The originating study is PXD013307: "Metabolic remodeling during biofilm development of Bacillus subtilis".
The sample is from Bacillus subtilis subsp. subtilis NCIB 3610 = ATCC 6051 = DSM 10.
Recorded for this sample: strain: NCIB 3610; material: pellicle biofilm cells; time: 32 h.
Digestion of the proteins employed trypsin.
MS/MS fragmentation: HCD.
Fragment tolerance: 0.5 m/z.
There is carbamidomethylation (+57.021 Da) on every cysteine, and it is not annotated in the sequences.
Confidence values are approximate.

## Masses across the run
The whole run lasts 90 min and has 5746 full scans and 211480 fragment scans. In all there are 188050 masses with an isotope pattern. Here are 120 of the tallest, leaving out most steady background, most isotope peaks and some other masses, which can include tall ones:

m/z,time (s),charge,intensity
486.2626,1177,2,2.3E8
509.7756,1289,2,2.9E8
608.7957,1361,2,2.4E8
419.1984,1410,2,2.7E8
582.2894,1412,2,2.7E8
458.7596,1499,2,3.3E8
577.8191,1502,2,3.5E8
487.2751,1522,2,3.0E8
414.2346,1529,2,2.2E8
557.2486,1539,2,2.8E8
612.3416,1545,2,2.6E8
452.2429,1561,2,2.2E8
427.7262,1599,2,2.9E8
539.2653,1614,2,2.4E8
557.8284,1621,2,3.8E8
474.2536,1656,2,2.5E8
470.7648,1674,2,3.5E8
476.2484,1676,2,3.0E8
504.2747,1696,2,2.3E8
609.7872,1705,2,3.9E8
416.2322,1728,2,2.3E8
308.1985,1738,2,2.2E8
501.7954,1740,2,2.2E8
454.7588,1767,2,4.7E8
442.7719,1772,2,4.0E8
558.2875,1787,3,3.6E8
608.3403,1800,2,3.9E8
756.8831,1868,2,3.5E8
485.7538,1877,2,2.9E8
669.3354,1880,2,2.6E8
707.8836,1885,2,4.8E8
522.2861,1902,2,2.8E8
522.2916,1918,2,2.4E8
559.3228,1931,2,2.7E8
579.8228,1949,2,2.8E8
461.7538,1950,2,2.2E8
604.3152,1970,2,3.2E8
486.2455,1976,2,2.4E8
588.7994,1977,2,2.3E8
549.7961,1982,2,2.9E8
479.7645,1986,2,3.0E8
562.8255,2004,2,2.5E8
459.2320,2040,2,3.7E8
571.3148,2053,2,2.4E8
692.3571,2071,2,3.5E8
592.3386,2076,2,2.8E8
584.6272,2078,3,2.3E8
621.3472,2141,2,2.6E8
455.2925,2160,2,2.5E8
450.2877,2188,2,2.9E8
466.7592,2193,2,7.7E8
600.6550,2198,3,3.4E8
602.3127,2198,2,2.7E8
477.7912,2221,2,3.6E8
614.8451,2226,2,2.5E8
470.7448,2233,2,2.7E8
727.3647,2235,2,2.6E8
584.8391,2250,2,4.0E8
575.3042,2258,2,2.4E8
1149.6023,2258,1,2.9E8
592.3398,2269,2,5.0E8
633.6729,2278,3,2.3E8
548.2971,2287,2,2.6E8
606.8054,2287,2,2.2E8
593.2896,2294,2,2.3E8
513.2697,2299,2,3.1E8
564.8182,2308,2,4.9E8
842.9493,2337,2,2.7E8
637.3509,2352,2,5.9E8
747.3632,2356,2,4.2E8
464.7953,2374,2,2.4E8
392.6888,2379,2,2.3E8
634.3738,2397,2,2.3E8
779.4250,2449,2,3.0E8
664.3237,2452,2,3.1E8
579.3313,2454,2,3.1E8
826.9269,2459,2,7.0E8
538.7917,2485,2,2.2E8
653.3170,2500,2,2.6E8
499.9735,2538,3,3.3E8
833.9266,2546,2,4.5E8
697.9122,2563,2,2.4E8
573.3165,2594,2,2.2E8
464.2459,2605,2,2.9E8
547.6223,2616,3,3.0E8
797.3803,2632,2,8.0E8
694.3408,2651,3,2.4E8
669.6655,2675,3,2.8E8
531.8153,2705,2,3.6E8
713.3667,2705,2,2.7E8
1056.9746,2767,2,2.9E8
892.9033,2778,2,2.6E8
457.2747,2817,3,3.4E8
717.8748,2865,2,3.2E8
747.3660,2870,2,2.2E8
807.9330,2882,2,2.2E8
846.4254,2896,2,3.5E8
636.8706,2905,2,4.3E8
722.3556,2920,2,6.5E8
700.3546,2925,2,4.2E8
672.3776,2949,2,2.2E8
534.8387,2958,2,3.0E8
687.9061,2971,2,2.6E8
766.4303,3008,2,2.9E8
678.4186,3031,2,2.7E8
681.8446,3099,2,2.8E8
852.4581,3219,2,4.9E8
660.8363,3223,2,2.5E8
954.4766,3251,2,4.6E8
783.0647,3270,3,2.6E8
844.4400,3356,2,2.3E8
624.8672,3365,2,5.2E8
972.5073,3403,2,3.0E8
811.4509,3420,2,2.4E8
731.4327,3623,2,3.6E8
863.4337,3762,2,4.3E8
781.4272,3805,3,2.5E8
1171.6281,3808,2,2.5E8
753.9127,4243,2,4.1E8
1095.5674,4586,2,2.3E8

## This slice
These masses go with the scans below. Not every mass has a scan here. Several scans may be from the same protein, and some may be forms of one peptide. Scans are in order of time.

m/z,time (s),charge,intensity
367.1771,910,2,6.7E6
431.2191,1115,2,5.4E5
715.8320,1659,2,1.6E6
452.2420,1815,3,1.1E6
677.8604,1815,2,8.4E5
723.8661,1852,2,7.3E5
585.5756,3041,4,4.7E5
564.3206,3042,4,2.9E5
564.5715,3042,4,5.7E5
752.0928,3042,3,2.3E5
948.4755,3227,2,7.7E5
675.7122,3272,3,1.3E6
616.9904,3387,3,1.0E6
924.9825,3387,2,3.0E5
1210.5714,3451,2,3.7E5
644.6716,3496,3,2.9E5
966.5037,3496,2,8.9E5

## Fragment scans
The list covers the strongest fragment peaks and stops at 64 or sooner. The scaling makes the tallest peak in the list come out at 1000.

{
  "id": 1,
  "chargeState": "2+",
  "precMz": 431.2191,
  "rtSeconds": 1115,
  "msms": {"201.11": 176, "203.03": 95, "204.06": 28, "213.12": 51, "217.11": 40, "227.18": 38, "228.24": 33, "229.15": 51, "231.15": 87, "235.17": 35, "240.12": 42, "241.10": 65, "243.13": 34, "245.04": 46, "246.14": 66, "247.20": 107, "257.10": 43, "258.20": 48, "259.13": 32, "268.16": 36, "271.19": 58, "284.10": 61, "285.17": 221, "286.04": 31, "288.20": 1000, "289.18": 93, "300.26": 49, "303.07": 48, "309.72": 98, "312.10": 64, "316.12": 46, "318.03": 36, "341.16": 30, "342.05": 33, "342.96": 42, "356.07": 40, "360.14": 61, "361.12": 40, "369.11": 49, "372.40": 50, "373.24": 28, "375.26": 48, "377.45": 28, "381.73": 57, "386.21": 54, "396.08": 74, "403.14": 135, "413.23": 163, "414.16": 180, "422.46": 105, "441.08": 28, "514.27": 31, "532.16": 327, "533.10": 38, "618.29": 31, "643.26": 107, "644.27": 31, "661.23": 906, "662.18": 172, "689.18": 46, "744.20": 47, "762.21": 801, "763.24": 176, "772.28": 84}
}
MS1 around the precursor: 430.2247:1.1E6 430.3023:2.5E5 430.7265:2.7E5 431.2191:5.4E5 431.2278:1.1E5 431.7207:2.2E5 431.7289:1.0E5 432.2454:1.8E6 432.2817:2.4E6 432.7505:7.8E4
Ions assigned:
| m/z | ion |
|---|---|
| 288.20 | y2+ |
| 403.14 | y3+ |
| 532.16 | y4+ |
| 661.23 | y5+ |
| 762.21 | y6+ |
| 201.11 | b2+ |
| 514.27 | y4-H2O+ |
| 643.26 | y5-H2O+ |
| 312.10 | b3-H2O+ |
| 441.08 | b4-H2O+ |
| 422.46 | precursor-H2O++ |
| 533.10 | y4+ iso1 |
| 662.18 | y5+ iso1 |
| 763.24 | y6+ iso1 |
Ranking:
- VTEEDIR - fairly high, 95%

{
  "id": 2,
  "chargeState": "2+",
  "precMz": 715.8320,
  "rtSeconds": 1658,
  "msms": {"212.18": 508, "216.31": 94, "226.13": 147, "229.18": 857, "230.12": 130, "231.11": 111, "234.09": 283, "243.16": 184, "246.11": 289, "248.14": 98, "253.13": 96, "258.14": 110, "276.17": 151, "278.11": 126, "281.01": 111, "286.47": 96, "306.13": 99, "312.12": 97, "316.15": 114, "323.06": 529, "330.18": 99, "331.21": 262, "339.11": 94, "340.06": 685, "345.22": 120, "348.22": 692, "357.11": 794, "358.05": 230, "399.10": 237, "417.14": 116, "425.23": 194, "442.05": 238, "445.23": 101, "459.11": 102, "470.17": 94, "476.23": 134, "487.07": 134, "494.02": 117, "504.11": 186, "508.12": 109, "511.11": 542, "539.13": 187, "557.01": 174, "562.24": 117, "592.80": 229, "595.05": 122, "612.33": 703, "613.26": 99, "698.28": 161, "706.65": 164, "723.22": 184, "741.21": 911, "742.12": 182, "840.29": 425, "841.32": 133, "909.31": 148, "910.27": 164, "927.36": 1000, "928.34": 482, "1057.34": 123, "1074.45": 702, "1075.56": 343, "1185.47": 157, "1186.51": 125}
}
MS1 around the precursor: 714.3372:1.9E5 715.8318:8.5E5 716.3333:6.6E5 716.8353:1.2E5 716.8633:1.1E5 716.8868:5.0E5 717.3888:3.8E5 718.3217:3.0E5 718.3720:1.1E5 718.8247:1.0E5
Ions assigned:
| m/z | ion |
|---|---|
| 234.09 | y2+ |
| 348.22 | y3+ |
| 511.11 | y4+ |
| 612.33 | y5+ |
| 741.21 | y6+ |
| 840.29 | y7+ |
| 927.36 | y8+ |
| 1074.45 | y9+ |
| 229.18 | b2+ |
| 357.11 | b3+ |
| 504.11 | b4+ |
| 330.18 | y3-H2O+ |
| 1185.47 | y10-NH3+ |
| 339.11 | b3-H2O+ |
| 340.06 | b3-NH3+ |
| 487.07 | b4-NH3+ |
| 476.23 | a4+ |
| 706.65 | precursor-H2O++ |
| 358.05 | b3+ iso1 |
| 613.26 | y5+ iso1 |
| 742.12 | y6+ iso1 |
| 841.32 | y7+ iso1 |
| 928.34 | y8+ iso1 |
| 1075.56 | y9+ iso1 |
| 1186.51 | y10-NH3+ iso1 |
Ranking:
- NNQFSVETYNSK - high, 99%

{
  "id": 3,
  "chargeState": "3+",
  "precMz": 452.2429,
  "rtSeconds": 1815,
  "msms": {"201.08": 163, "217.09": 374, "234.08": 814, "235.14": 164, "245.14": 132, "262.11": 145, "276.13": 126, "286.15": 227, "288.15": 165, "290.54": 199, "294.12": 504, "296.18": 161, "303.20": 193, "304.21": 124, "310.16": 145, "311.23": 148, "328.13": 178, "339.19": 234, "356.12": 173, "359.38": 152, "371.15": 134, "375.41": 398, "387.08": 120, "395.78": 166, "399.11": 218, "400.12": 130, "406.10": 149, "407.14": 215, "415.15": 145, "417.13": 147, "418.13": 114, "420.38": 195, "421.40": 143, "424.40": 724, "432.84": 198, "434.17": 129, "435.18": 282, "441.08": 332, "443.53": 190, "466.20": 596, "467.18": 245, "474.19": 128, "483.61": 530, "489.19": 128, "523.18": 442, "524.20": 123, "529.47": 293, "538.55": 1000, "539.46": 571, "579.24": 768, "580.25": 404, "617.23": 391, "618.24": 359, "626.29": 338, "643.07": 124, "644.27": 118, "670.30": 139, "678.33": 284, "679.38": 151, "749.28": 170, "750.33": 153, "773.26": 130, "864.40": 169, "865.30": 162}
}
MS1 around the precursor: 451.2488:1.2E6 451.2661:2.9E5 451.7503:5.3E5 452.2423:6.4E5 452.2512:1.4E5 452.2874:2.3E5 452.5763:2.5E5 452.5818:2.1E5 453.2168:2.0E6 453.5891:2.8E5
Ions assigned:
| m/z | ion |
|---|---|
| 303.20 | y2+ |
| 466.20 | y3+ |
| 579.24 | y4+ |
| 678.33 | y5+ |
| 749.28 | y6+ |
| 375.41 | y6++ |
| 864.40 | y7+ |
| 432.84 | y7++ |
| 483.61 | y8++ |
| 262.11 | b2+ |
| 339.19 | b6++ |
| 286.15 | y2-NH3+ |
| 234.08 | a2+ |
| 467.18 | y3+ iso1 |
| 679.38 | y5+ iso1 |
Ranking:
- NFQTDAVLYKR - high, 99%

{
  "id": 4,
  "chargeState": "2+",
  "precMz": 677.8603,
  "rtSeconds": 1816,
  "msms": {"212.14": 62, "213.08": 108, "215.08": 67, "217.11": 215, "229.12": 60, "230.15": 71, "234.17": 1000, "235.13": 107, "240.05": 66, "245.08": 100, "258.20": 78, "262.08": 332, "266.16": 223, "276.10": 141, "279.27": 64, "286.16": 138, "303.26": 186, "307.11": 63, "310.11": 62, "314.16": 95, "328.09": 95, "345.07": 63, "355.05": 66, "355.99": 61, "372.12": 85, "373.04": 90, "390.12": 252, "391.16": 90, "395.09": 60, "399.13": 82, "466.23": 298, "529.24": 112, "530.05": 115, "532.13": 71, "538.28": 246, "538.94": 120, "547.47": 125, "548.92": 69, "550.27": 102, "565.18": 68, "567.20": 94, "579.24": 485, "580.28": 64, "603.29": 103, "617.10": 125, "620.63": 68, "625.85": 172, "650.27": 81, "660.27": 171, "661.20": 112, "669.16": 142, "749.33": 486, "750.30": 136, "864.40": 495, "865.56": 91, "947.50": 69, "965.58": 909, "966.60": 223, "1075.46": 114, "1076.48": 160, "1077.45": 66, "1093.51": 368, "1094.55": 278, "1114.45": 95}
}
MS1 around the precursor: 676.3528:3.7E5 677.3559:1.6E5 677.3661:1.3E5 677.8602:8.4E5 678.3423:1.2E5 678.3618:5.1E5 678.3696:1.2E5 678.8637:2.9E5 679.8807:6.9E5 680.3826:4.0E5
Same neutral mass as scan 3, at another charge and at about the same time. Recurring here: scan 3's b2+, y2+, y3+, y4+, y6+ and y7+.
Ions assigned:
| m/z | ion |
|---|---|
| 303.26 | y2+ |
| 466.23 | y3+ |
| 579.24 | y4+ |
| 749.33 | y6+ |
| 864.40 | y7+ |
| 965.58 | y8+ |
| 1093.51 | y9+ |
| 547.47 | y9++ |
| 262.08 | b2+ |
| 390.12 | b3+ |
| 286.16 | y2-NH3+ |
| 947.50 | y8-H2O+ |
| 1076.48 | y9-NH3+ |
| 245.08 | b2-NH3+ |
| 372.12 | b3-H2O+ |
| 373.04 | b3-NH3+ |
| 234.17 | a2+ |
| 391.16 | b3+ iso1 |
| 580.28 | y4+ iso1 |
| 750.30 | y6+ iso1 |
| 865.56 | y7+ iso1 |
| 966.60 | y8+ iso1 |
| 1077.45 | y9-NH3+ iso1 |
| 1094.55 | y9+ iso1 |
Ranking:
- NFQTDAVLYKR - high, 99%

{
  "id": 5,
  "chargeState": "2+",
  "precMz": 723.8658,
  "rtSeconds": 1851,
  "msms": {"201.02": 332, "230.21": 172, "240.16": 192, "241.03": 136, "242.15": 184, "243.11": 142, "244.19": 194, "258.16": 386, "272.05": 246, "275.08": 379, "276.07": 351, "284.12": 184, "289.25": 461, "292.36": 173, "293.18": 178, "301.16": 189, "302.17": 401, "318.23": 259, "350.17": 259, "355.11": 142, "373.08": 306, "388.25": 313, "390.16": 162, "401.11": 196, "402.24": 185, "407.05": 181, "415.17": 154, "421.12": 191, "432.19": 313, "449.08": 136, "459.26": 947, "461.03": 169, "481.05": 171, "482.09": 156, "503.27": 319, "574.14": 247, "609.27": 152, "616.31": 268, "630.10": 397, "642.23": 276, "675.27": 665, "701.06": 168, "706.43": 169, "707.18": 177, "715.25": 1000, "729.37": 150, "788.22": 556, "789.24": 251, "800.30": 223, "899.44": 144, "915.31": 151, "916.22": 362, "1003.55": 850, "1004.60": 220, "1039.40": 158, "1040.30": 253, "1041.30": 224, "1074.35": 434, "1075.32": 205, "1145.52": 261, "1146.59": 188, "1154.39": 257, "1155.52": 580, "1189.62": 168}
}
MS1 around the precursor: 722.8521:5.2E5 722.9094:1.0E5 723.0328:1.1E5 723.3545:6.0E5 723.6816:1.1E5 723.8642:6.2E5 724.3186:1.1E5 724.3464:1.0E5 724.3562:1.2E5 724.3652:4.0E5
Ions assigned:
| m/z | ion |
|---|---|
| 289.25 | y3+ |
| 459.26 | y5+ |
| 574.14 | y6+ |
| 675.27 | y7+ |
| 788.22 | y8+ |
| 916.22 | y9+ |
| 1003.55 | y10+ |
| 1074.35 | y11+ |
| 1145.52 | y12+ |
| 302.17 | b3+ |
| 373.08 | b4+ |
| 272.05 | y3-NH3+ |
| 899.44 | y9-NH3+ |
| 284.12 | b3-H2O+ |
| 355.11 | b4-H2O+ |
| 642.23 | b7-NH3+ |
| 789.24 | y8+ iso1 |
| 1004.60 | y10+ iso1 |
| 1075.32 | y11+ iso1 |
| 1146.59 | y12+ iso1 |
Ranking:
- TAEAASQLTDGIGGR - high, 99%

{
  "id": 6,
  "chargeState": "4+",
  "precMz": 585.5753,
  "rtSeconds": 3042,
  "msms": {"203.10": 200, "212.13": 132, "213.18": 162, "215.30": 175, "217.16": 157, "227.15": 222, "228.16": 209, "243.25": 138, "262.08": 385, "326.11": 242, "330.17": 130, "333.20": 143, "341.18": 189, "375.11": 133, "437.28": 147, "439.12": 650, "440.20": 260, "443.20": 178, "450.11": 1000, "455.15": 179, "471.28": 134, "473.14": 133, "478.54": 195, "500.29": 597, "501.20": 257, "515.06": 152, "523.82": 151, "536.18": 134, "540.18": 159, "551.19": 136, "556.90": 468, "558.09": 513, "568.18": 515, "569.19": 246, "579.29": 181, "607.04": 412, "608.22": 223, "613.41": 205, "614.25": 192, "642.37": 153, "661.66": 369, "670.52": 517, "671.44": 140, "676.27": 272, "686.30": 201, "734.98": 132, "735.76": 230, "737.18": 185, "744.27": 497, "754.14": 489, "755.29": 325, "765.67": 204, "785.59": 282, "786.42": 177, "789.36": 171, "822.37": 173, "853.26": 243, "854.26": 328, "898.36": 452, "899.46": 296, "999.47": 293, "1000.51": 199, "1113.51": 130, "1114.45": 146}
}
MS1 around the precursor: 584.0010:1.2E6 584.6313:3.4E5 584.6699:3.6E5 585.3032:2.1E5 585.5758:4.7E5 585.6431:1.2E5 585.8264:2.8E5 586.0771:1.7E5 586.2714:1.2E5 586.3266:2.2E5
Ions assigned:
| m/z | ion |
|---|---|
| 333.20 | y3+ |
| 558.09 | y5+ |
| 686.30 | y6+ |
| 898.36 | y8+ |
| 999.47 | y9+ |
| 500.29 | y9++ |
| 556.90 | y10++ |
| 613.41 | y11++ |
| 744.27 | y13++ |
| 1113.51 | y20++ |
| 439.12 | b4+ |
| 536.18 | b5+ |
| 607.04 | b6+ |
| 754.14 | b7+ |
| 853.26 | b8+ |
| 1114.45 | b10+ |
| 540.18 | y5-H2O+ |
| 670.52 | y12++ or b12++ |
| 440.20 | b4+ iso1 |
| 899.46 | y8+ iso1 |
| 1000.51 | y9+ iso1 |
Ranking:
- IPNNPAFVFNIITPDKPKGEK - high, 99%

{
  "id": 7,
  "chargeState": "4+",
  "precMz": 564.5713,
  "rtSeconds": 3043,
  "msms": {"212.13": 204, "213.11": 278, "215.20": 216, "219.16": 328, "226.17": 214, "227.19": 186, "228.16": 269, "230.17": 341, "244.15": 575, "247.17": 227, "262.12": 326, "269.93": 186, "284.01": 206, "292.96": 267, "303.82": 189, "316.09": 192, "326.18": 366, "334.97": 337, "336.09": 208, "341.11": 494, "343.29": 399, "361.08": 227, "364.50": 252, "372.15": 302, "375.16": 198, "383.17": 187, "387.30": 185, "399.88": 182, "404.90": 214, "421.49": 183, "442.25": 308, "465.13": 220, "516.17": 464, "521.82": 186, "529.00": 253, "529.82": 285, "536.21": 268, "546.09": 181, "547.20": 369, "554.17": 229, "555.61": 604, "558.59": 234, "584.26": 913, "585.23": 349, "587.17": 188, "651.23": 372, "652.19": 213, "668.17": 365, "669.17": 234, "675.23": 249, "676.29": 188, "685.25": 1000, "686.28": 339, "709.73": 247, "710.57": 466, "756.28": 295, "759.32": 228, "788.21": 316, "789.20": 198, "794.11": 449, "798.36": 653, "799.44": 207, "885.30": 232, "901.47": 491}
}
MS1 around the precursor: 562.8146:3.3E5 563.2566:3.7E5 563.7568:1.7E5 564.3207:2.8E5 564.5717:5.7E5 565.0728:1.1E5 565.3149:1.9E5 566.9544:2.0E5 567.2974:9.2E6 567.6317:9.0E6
Ions assigned:
| m/z | ion |
|---|---|
| 244.15 | y2+ |
| 372.15 | y3+ |
| 584.26 | y5+ |
| 685.25 | y6+ |
| 798.36 | y7+ |
| 399.88 | y7++ |
| 587.17 | y10++ |
| 709.73 | y12++ |
| 794.11 | y14++ |
| 529.82 | y14+++ |
| 230.17 | b2+ |
| 554.17 | b5+ |
| 668.17 | b6+ |
| 383.17 | b7++ |
| 213.11 | b2-NH3+ |
| 536.21 | b5-H2O+ |
| 343.29 | b3+ or y6++ |
| 585.23 | y5+ iso1 |
| 686.28 | y6+ iso1 |
| 799.44 | y7+ iso1 |
Ranking:
- TKIPNNPAFVFNIITPDKPK at M+1 - fairly high, 95%

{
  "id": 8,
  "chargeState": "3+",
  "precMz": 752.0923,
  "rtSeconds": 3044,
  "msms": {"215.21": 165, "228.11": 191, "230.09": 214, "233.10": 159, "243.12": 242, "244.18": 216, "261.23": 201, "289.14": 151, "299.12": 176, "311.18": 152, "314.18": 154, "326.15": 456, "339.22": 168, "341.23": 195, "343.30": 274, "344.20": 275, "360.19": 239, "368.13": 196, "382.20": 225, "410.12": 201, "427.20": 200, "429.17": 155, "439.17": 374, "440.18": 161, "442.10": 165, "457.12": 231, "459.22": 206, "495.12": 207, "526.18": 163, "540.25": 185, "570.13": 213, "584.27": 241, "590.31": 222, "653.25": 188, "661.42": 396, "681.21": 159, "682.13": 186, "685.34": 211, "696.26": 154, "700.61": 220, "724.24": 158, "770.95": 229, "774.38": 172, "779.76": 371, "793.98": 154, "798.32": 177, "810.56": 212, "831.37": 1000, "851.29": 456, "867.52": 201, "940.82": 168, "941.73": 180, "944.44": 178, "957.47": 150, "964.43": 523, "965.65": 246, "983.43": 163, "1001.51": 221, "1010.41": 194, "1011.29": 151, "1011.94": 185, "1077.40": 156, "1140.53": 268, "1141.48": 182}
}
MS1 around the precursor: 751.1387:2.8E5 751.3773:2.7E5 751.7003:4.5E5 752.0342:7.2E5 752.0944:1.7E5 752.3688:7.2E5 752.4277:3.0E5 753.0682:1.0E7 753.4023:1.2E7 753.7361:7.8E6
Ions assigned:
| m/z | ion |
|---|---|
| 584.27 | y5+ |
| 685.34 | y6+ |
| 798.32 | y7+ |
| 793.98 | y14++ |
| 851.29 | y15++ |
| 1077.40 | y19++ |
| 230.09 | b2+ |
| 983.43 | b9+ |
| 326.15 | b3-NH3+ |
| 343.30 | y6++ or b3+ |
Ranking:
- TKIPNNPAFVFNIITPDKPK - high, 99%

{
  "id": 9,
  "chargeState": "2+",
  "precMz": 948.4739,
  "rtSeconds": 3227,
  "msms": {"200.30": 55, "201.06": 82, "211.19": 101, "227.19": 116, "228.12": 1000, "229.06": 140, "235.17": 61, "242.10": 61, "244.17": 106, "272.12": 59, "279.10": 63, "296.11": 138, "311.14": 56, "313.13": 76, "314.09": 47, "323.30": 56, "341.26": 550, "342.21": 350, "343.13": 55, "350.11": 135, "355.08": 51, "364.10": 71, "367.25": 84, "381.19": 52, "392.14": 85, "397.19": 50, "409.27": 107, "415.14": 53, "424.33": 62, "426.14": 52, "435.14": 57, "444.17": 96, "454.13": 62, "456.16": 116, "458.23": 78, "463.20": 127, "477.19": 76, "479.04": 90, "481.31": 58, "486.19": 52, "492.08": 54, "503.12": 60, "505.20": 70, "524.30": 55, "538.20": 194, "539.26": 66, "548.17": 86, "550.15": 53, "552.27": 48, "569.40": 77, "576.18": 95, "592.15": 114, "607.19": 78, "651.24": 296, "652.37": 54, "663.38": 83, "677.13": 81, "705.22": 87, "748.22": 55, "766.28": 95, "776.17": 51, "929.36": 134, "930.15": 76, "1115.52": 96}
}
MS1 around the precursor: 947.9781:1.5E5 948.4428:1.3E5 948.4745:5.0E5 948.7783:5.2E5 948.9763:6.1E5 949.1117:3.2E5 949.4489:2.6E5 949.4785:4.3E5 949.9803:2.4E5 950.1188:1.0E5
Ions assigned:
| m/z | ion |
|---|---|
| 367.25 | y3+ |
| 481.31 | y4+ |
| 538.20 | y5+ |
| 651.24 | y6+ |
| 766.28 | y7+ |
| 929.36 | y8+ |
| 1115.52 | y10+ |
| 228.12 | b2+ |
| 341.26 | b3+ |
| 454.13 | b4+ |
| 569.40 | b5+ |
| 350.11 | y3-NH3+ |
| 463.20 | y4-H2O+ |
| 211.19 | b2-NH3+ |
| 323.30 | b3-H2O+ |
| 552.27 | b5-NH3+ |
| 313.13 | a3+ |
| 426.14 | a4+ |
| 539.26 | y5+ iso1 |
| 652.37 | y6+ iso1 |
Ranking:
- INLLDPDSVYDLGNGYK - high, 99%

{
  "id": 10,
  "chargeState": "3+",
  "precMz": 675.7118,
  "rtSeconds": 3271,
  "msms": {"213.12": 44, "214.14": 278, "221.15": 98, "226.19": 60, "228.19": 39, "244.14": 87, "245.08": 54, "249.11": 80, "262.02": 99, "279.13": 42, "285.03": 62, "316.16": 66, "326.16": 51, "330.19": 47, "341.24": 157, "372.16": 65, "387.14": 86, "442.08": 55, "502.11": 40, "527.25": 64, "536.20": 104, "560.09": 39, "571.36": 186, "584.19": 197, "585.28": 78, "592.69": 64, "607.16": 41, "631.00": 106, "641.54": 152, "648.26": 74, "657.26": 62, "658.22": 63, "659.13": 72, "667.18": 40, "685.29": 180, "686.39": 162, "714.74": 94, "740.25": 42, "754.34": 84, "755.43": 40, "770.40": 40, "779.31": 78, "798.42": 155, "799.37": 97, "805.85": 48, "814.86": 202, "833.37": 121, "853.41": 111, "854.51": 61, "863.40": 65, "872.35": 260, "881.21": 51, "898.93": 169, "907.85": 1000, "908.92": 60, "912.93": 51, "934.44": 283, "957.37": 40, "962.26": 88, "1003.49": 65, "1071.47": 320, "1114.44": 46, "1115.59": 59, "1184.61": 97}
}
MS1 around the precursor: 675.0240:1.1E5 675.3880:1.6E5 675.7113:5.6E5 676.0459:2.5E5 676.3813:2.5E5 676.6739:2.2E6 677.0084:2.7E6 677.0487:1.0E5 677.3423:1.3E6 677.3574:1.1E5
Against scan 8, the neutral mass is about 229.14 Da lighter. Recurring here: that scan's y5+, y6+ and y7+. Moved by the same mass: scan 8's b9+ to 754.34 (b7+ here).
Ions assigned:
| m/z | ion |
|---|---|
| 244.14 | y2+ |
| 372.16 | y3+ |
| 584.19 | y5+ |
| 685.29 | y6+ |
| 798.42 | y7+ |
| 907.85 | y16++ |
| 536.20 | b5+ |
| 607.16 | b6+ |
| 754.34 | b7+ |
| 853.41 | b8+ |
| 1114.44 | b10+ |
| 226.19 | y2-H2O+ |
| 898.93 | y16-H2O++ |
| 585.28 | y5+ iso1 |
| 755.43 | b7+ iso1 |
| 799.37 | y7+ iso1 |
| 854.51 | b8+ iso1 |
Ranking:
- IPNNPAFVFNIITPDKPK - high, 99%

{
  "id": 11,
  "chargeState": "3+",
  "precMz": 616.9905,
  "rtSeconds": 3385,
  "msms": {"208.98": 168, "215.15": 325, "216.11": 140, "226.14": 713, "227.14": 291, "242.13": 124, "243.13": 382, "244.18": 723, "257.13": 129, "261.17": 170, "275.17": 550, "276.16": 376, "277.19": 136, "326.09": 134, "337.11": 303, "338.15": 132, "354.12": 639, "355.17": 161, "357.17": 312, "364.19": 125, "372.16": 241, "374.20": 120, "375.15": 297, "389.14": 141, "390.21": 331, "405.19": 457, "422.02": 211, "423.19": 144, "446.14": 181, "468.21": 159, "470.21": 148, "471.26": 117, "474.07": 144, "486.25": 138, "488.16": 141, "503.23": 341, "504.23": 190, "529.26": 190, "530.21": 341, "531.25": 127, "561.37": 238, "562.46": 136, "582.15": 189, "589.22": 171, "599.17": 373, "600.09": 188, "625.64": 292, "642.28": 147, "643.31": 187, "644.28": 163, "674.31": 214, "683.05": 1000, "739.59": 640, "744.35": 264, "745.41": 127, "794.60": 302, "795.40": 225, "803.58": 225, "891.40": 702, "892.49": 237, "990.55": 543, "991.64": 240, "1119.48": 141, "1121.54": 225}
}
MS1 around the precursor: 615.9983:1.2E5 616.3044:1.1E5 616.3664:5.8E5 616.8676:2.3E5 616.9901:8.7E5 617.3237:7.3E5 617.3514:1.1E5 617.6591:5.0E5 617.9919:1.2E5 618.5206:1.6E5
Ions assigned:
| m/z | ion |
|---|---|
| 275.17 | y2+ |
| 390.21 | y3+ |
| 503.23 | y4+ |
| 744.35 | y6+ |
| 891.40 | y7+ |
| 446.14 | y7++ |
| 990.55 | y8+ |
| 1121.54 | y9+ |
| 561.37 | y9++ |
| 625.64 | y10++ |
| 683.05 | y11++ |
| 739.59 | y12++ |
| 803.58 | y13++ |
| 244.18 | b2+ |
| 372.16 | b3+ |
| 257.13 | y2-H2O+ |
| 486.25 | y4-NH3+ |
| 354.12 | b3-H2O+ |
| 468.21 | b4-NH3+ |
| 582.15 | b5-H2O+ |
| 355.17 | b3-H2O+ iso1 |
| 745.41 | y6+ iso1 |
| 892.49 | y7+ iso1 |
| 991.64 | y8+ iso1 |
Ranking:
- ENQLDQMVFQLIDKK - high, 99%

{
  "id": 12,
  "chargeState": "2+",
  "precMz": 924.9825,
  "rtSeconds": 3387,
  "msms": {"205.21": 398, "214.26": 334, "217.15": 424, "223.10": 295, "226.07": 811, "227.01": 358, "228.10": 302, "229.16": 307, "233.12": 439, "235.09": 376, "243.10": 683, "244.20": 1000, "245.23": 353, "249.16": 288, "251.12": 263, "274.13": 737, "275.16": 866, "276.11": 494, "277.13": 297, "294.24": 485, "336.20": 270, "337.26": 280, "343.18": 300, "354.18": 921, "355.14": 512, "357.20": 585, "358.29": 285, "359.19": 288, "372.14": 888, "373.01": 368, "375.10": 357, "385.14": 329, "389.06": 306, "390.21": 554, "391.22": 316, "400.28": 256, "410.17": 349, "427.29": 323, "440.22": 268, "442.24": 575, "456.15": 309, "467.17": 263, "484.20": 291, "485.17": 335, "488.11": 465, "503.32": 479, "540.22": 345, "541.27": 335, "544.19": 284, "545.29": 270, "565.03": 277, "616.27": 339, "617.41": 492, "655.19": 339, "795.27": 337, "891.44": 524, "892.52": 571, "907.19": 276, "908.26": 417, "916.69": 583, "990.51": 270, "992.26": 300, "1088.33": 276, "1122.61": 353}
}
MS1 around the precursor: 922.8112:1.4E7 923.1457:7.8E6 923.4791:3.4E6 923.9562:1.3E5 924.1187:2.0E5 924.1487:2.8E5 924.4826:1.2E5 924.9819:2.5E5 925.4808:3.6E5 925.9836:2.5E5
The same neutral mass as scan 11, at another charge and at about the same time. Shared peaks include scan 11's b2+, b3+, y2+, y3+, y4+, y7+ and y8+.
Ions assigned:
| m/z | ion |
|---|---|
| 275.16 | y2+ |
| 390.21 | y3+ |
| 503.32 | y4+ |
| 616.27 | y5+ |
| 891.44 | y7+ |
| 990.51 | y8+ |
| 244.20 | b2+ |
| 372.14 | b3+ |
| 485.17 | b4+ |
| 226.07 | b2-H2O+ |
| 467.17 | b4-H2O+ |
Ranking:
- ENQLDQMVFQLIDKK - high, 99%

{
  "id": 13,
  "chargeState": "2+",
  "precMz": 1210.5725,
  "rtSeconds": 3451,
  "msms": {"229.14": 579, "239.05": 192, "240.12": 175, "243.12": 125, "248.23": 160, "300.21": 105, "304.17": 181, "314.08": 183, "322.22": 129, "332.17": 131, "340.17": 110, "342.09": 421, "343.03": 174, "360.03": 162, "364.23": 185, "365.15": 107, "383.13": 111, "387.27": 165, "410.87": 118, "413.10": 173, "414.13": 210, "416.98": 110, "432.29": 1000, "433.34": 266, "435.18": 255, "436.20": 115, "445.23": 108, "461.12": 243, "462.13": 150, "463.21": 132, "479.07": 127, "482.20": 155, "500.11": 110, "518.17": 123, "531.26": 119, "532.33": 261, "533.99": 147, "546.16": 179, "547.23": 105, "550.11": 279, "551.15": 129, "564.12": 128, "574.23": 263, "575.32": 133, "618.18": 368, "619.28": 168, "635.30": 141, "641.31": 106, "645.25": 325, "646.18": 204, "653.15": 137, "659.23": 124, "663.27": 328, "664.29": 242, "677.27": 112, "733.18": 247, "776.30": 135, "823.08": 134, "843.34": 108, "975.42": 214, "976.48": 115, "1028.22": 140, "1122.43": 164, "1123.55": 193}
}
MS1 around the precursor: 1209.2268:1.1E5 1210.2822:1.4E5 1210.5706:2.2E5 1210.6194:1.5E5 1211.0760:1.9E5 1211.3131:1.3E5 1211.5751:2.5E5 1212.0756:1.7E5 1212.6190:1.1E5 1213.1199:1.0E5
Ions assigned:
| m/z | ion |
|---|---|
| 248.23 | y2+ |
| 432.29 | y4+ |
| 618.18 | y6+ |
| 733.18 | y7+ |
| 975.42 | y9+ |
| 1122.43 | y10+ |
| 823.08 | y14++ |
| 229.14 | b2+ |
| 342.09 | b3+ |
| 413.10 | b4+ |
| 500.11 | b5+ |
| 663.27 | b6+ |
| 776.30 | b7+ |
| 843.34 | y8-H2O+ |
| 482.20 | b5-H2O+ |
| 645.25 | b6-H2O+ |
| 314.08 | a3+ |
| 635.30 | a6+ |
| 433.34 | y4+ iso1 |
| 619.28 | y6+ iso1 |
| 976.48 | y9+ iso1 |
Ranking:
- VEIASYLPDFYFNQDGEPSTK - high, 99%

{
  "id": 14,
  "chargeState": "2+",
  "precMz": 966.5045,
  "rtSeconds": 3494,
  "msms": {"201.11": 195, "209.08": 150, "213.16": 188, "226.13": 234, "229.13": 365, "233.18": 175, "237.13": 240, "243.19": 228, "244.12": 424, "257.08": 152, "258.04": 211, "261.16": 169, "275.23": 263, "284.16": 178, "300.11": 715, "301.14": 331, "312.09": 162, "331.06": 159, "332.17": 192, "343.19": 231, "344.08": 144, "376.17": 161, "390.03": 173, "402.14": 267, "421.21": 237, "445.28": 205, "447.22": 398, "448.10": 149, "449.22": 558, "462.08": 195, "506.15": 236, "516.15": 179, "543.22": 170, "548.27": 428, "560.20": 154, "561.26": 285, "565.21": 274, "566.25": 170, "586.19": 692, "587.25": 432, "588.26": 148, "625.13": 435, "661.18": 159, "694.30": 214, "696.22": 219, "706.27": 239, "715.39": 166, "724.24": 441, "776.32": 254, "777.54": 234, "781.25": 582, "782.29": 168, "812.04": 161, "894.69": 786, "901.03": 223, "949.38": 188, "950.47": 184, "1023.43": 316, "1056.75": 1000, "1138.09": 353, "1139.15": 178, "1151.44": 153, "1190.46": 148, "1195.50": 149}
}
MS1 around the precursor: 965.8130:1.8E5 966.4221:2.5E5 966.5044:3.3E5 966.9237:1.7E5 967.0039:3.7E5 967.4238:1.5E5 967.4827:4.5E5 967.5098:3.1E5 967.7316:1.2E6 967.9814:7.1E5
Ions assigned:
| m/z | ion |
|---|---|
| 275.23 | y2+ |
| 586.19 | y5+ |
| 715.39 | y6+ |
| 229.13 | b2+ |
| 300.11 | b3+ |
| 447.22 | b4+ |
| 560.20 | b5+ |
| 257.08 | y2-H2O+ |
| 201.11 | a2+ |
| 448.10 | b4+ iso1 |
Ranking:
- DLAFILADSGLTEPVDQK - fairly high, 90%

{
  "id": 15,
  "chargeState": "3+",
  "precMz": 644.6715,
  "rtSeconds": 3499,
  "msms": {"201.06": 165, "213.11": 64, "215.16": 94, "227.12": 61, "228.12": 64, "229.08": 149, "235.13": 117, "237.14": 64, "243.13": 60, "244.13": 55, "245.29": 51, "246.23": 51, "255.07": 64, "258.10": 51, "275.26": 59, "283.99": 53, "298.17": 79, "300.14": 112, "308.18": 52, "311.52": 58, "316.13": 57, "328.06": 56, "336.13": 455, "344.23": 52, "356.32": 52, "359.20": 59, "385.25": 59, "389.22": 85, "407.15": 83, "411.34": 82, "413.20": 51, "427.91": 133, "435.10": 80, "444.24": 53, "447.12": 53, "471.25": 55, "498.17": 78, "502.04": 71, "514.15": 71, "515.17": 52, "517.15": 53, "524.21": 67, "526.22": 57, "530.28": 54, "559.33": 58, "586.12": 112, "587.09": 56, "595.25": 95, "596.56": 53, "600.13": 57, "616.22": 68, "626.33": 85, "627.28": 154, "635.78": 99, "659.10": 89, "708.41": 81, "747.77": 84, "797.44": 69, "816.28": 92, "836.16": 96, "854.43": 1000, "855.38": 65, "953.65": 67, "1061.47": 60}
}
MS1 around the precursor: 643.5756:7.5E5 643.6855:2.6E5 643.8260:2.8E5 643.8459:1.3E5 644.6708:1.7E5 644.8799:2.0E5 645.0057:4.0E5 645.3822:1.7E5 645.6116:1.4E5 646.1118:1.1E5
The same neutral mass as scan 14, in a different charge state and at about the same time. The peaks in common include scan 14's b2+, b3+, b4+, y2+ and y5+.
Ions assigned:
| m/z | ion |
|---|---|
| 275.26 | y2+ |
| 586.12 | y5+ |
| 816.28 | y7+ |
| 595.25 | y11++ |
| 229.08 | b2+ |
| 300.14 | b3+ |
| 447.12 | b4+ |
| 258.10 | y2-NH3+ |
| 471.25 | y4-H2O+ |
| 201.06 | a2+ |
| 587.09 | y5+ iso1 |
Ranking:
- DLAFILADSGLTEPVDQK - fairly high, 90%

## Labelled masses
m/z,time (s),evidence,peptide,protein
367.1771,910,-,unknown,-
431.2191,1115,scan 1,VTEEDIR,resB
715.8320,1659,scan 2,NNQFSVETYNSK,resB
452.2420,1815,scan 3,NFQTDAVLYKR,resB
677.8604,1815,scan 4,NFQTDAVLYKR,resB
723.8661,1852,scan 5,TAEAASQLTDGIGGR,yrpD
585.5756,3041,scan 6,IPNNPAFVFNIITPDKPKGEK,resB
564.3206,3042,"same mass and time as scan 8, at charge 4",TKIPNNPAFVFNIITPDKPK,resB
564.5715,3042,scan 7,TKIPNNPAFVFNIITPDKPK at M+1,resB
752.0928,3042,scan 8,TKIPNNPAFVFNIITPDKPK,resB
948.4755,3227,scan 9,INLLDPDSVYDLGNGYK,resB
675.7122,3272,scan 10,IPNNPAFVFNIITPDKPK,resB
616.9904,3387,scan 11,ENQLDQMVFQLIDKK,resB
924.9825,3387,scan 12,ENQLDQMVFQLIDKK,resB
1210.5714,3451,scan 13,VEIASYLPDFYFNQDGEPSTK,resB
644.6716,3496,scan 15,DLAFILADSGLTEPVDQK,resB
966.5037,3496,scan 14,DLAFILADSGLTEPVDQK,resB

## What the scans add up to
- Scans 1, 2, 3, 4, 6, 7, 8, 9, 10, 11, 12, 13, 14 and 15: 10 peptides of Cytochrome c biogenesis protein ResB (resB, P35161). These scans cover residues 262-273, 294-304, 319-325, 344-358, 368-428 and 518-535 of its 542 residues.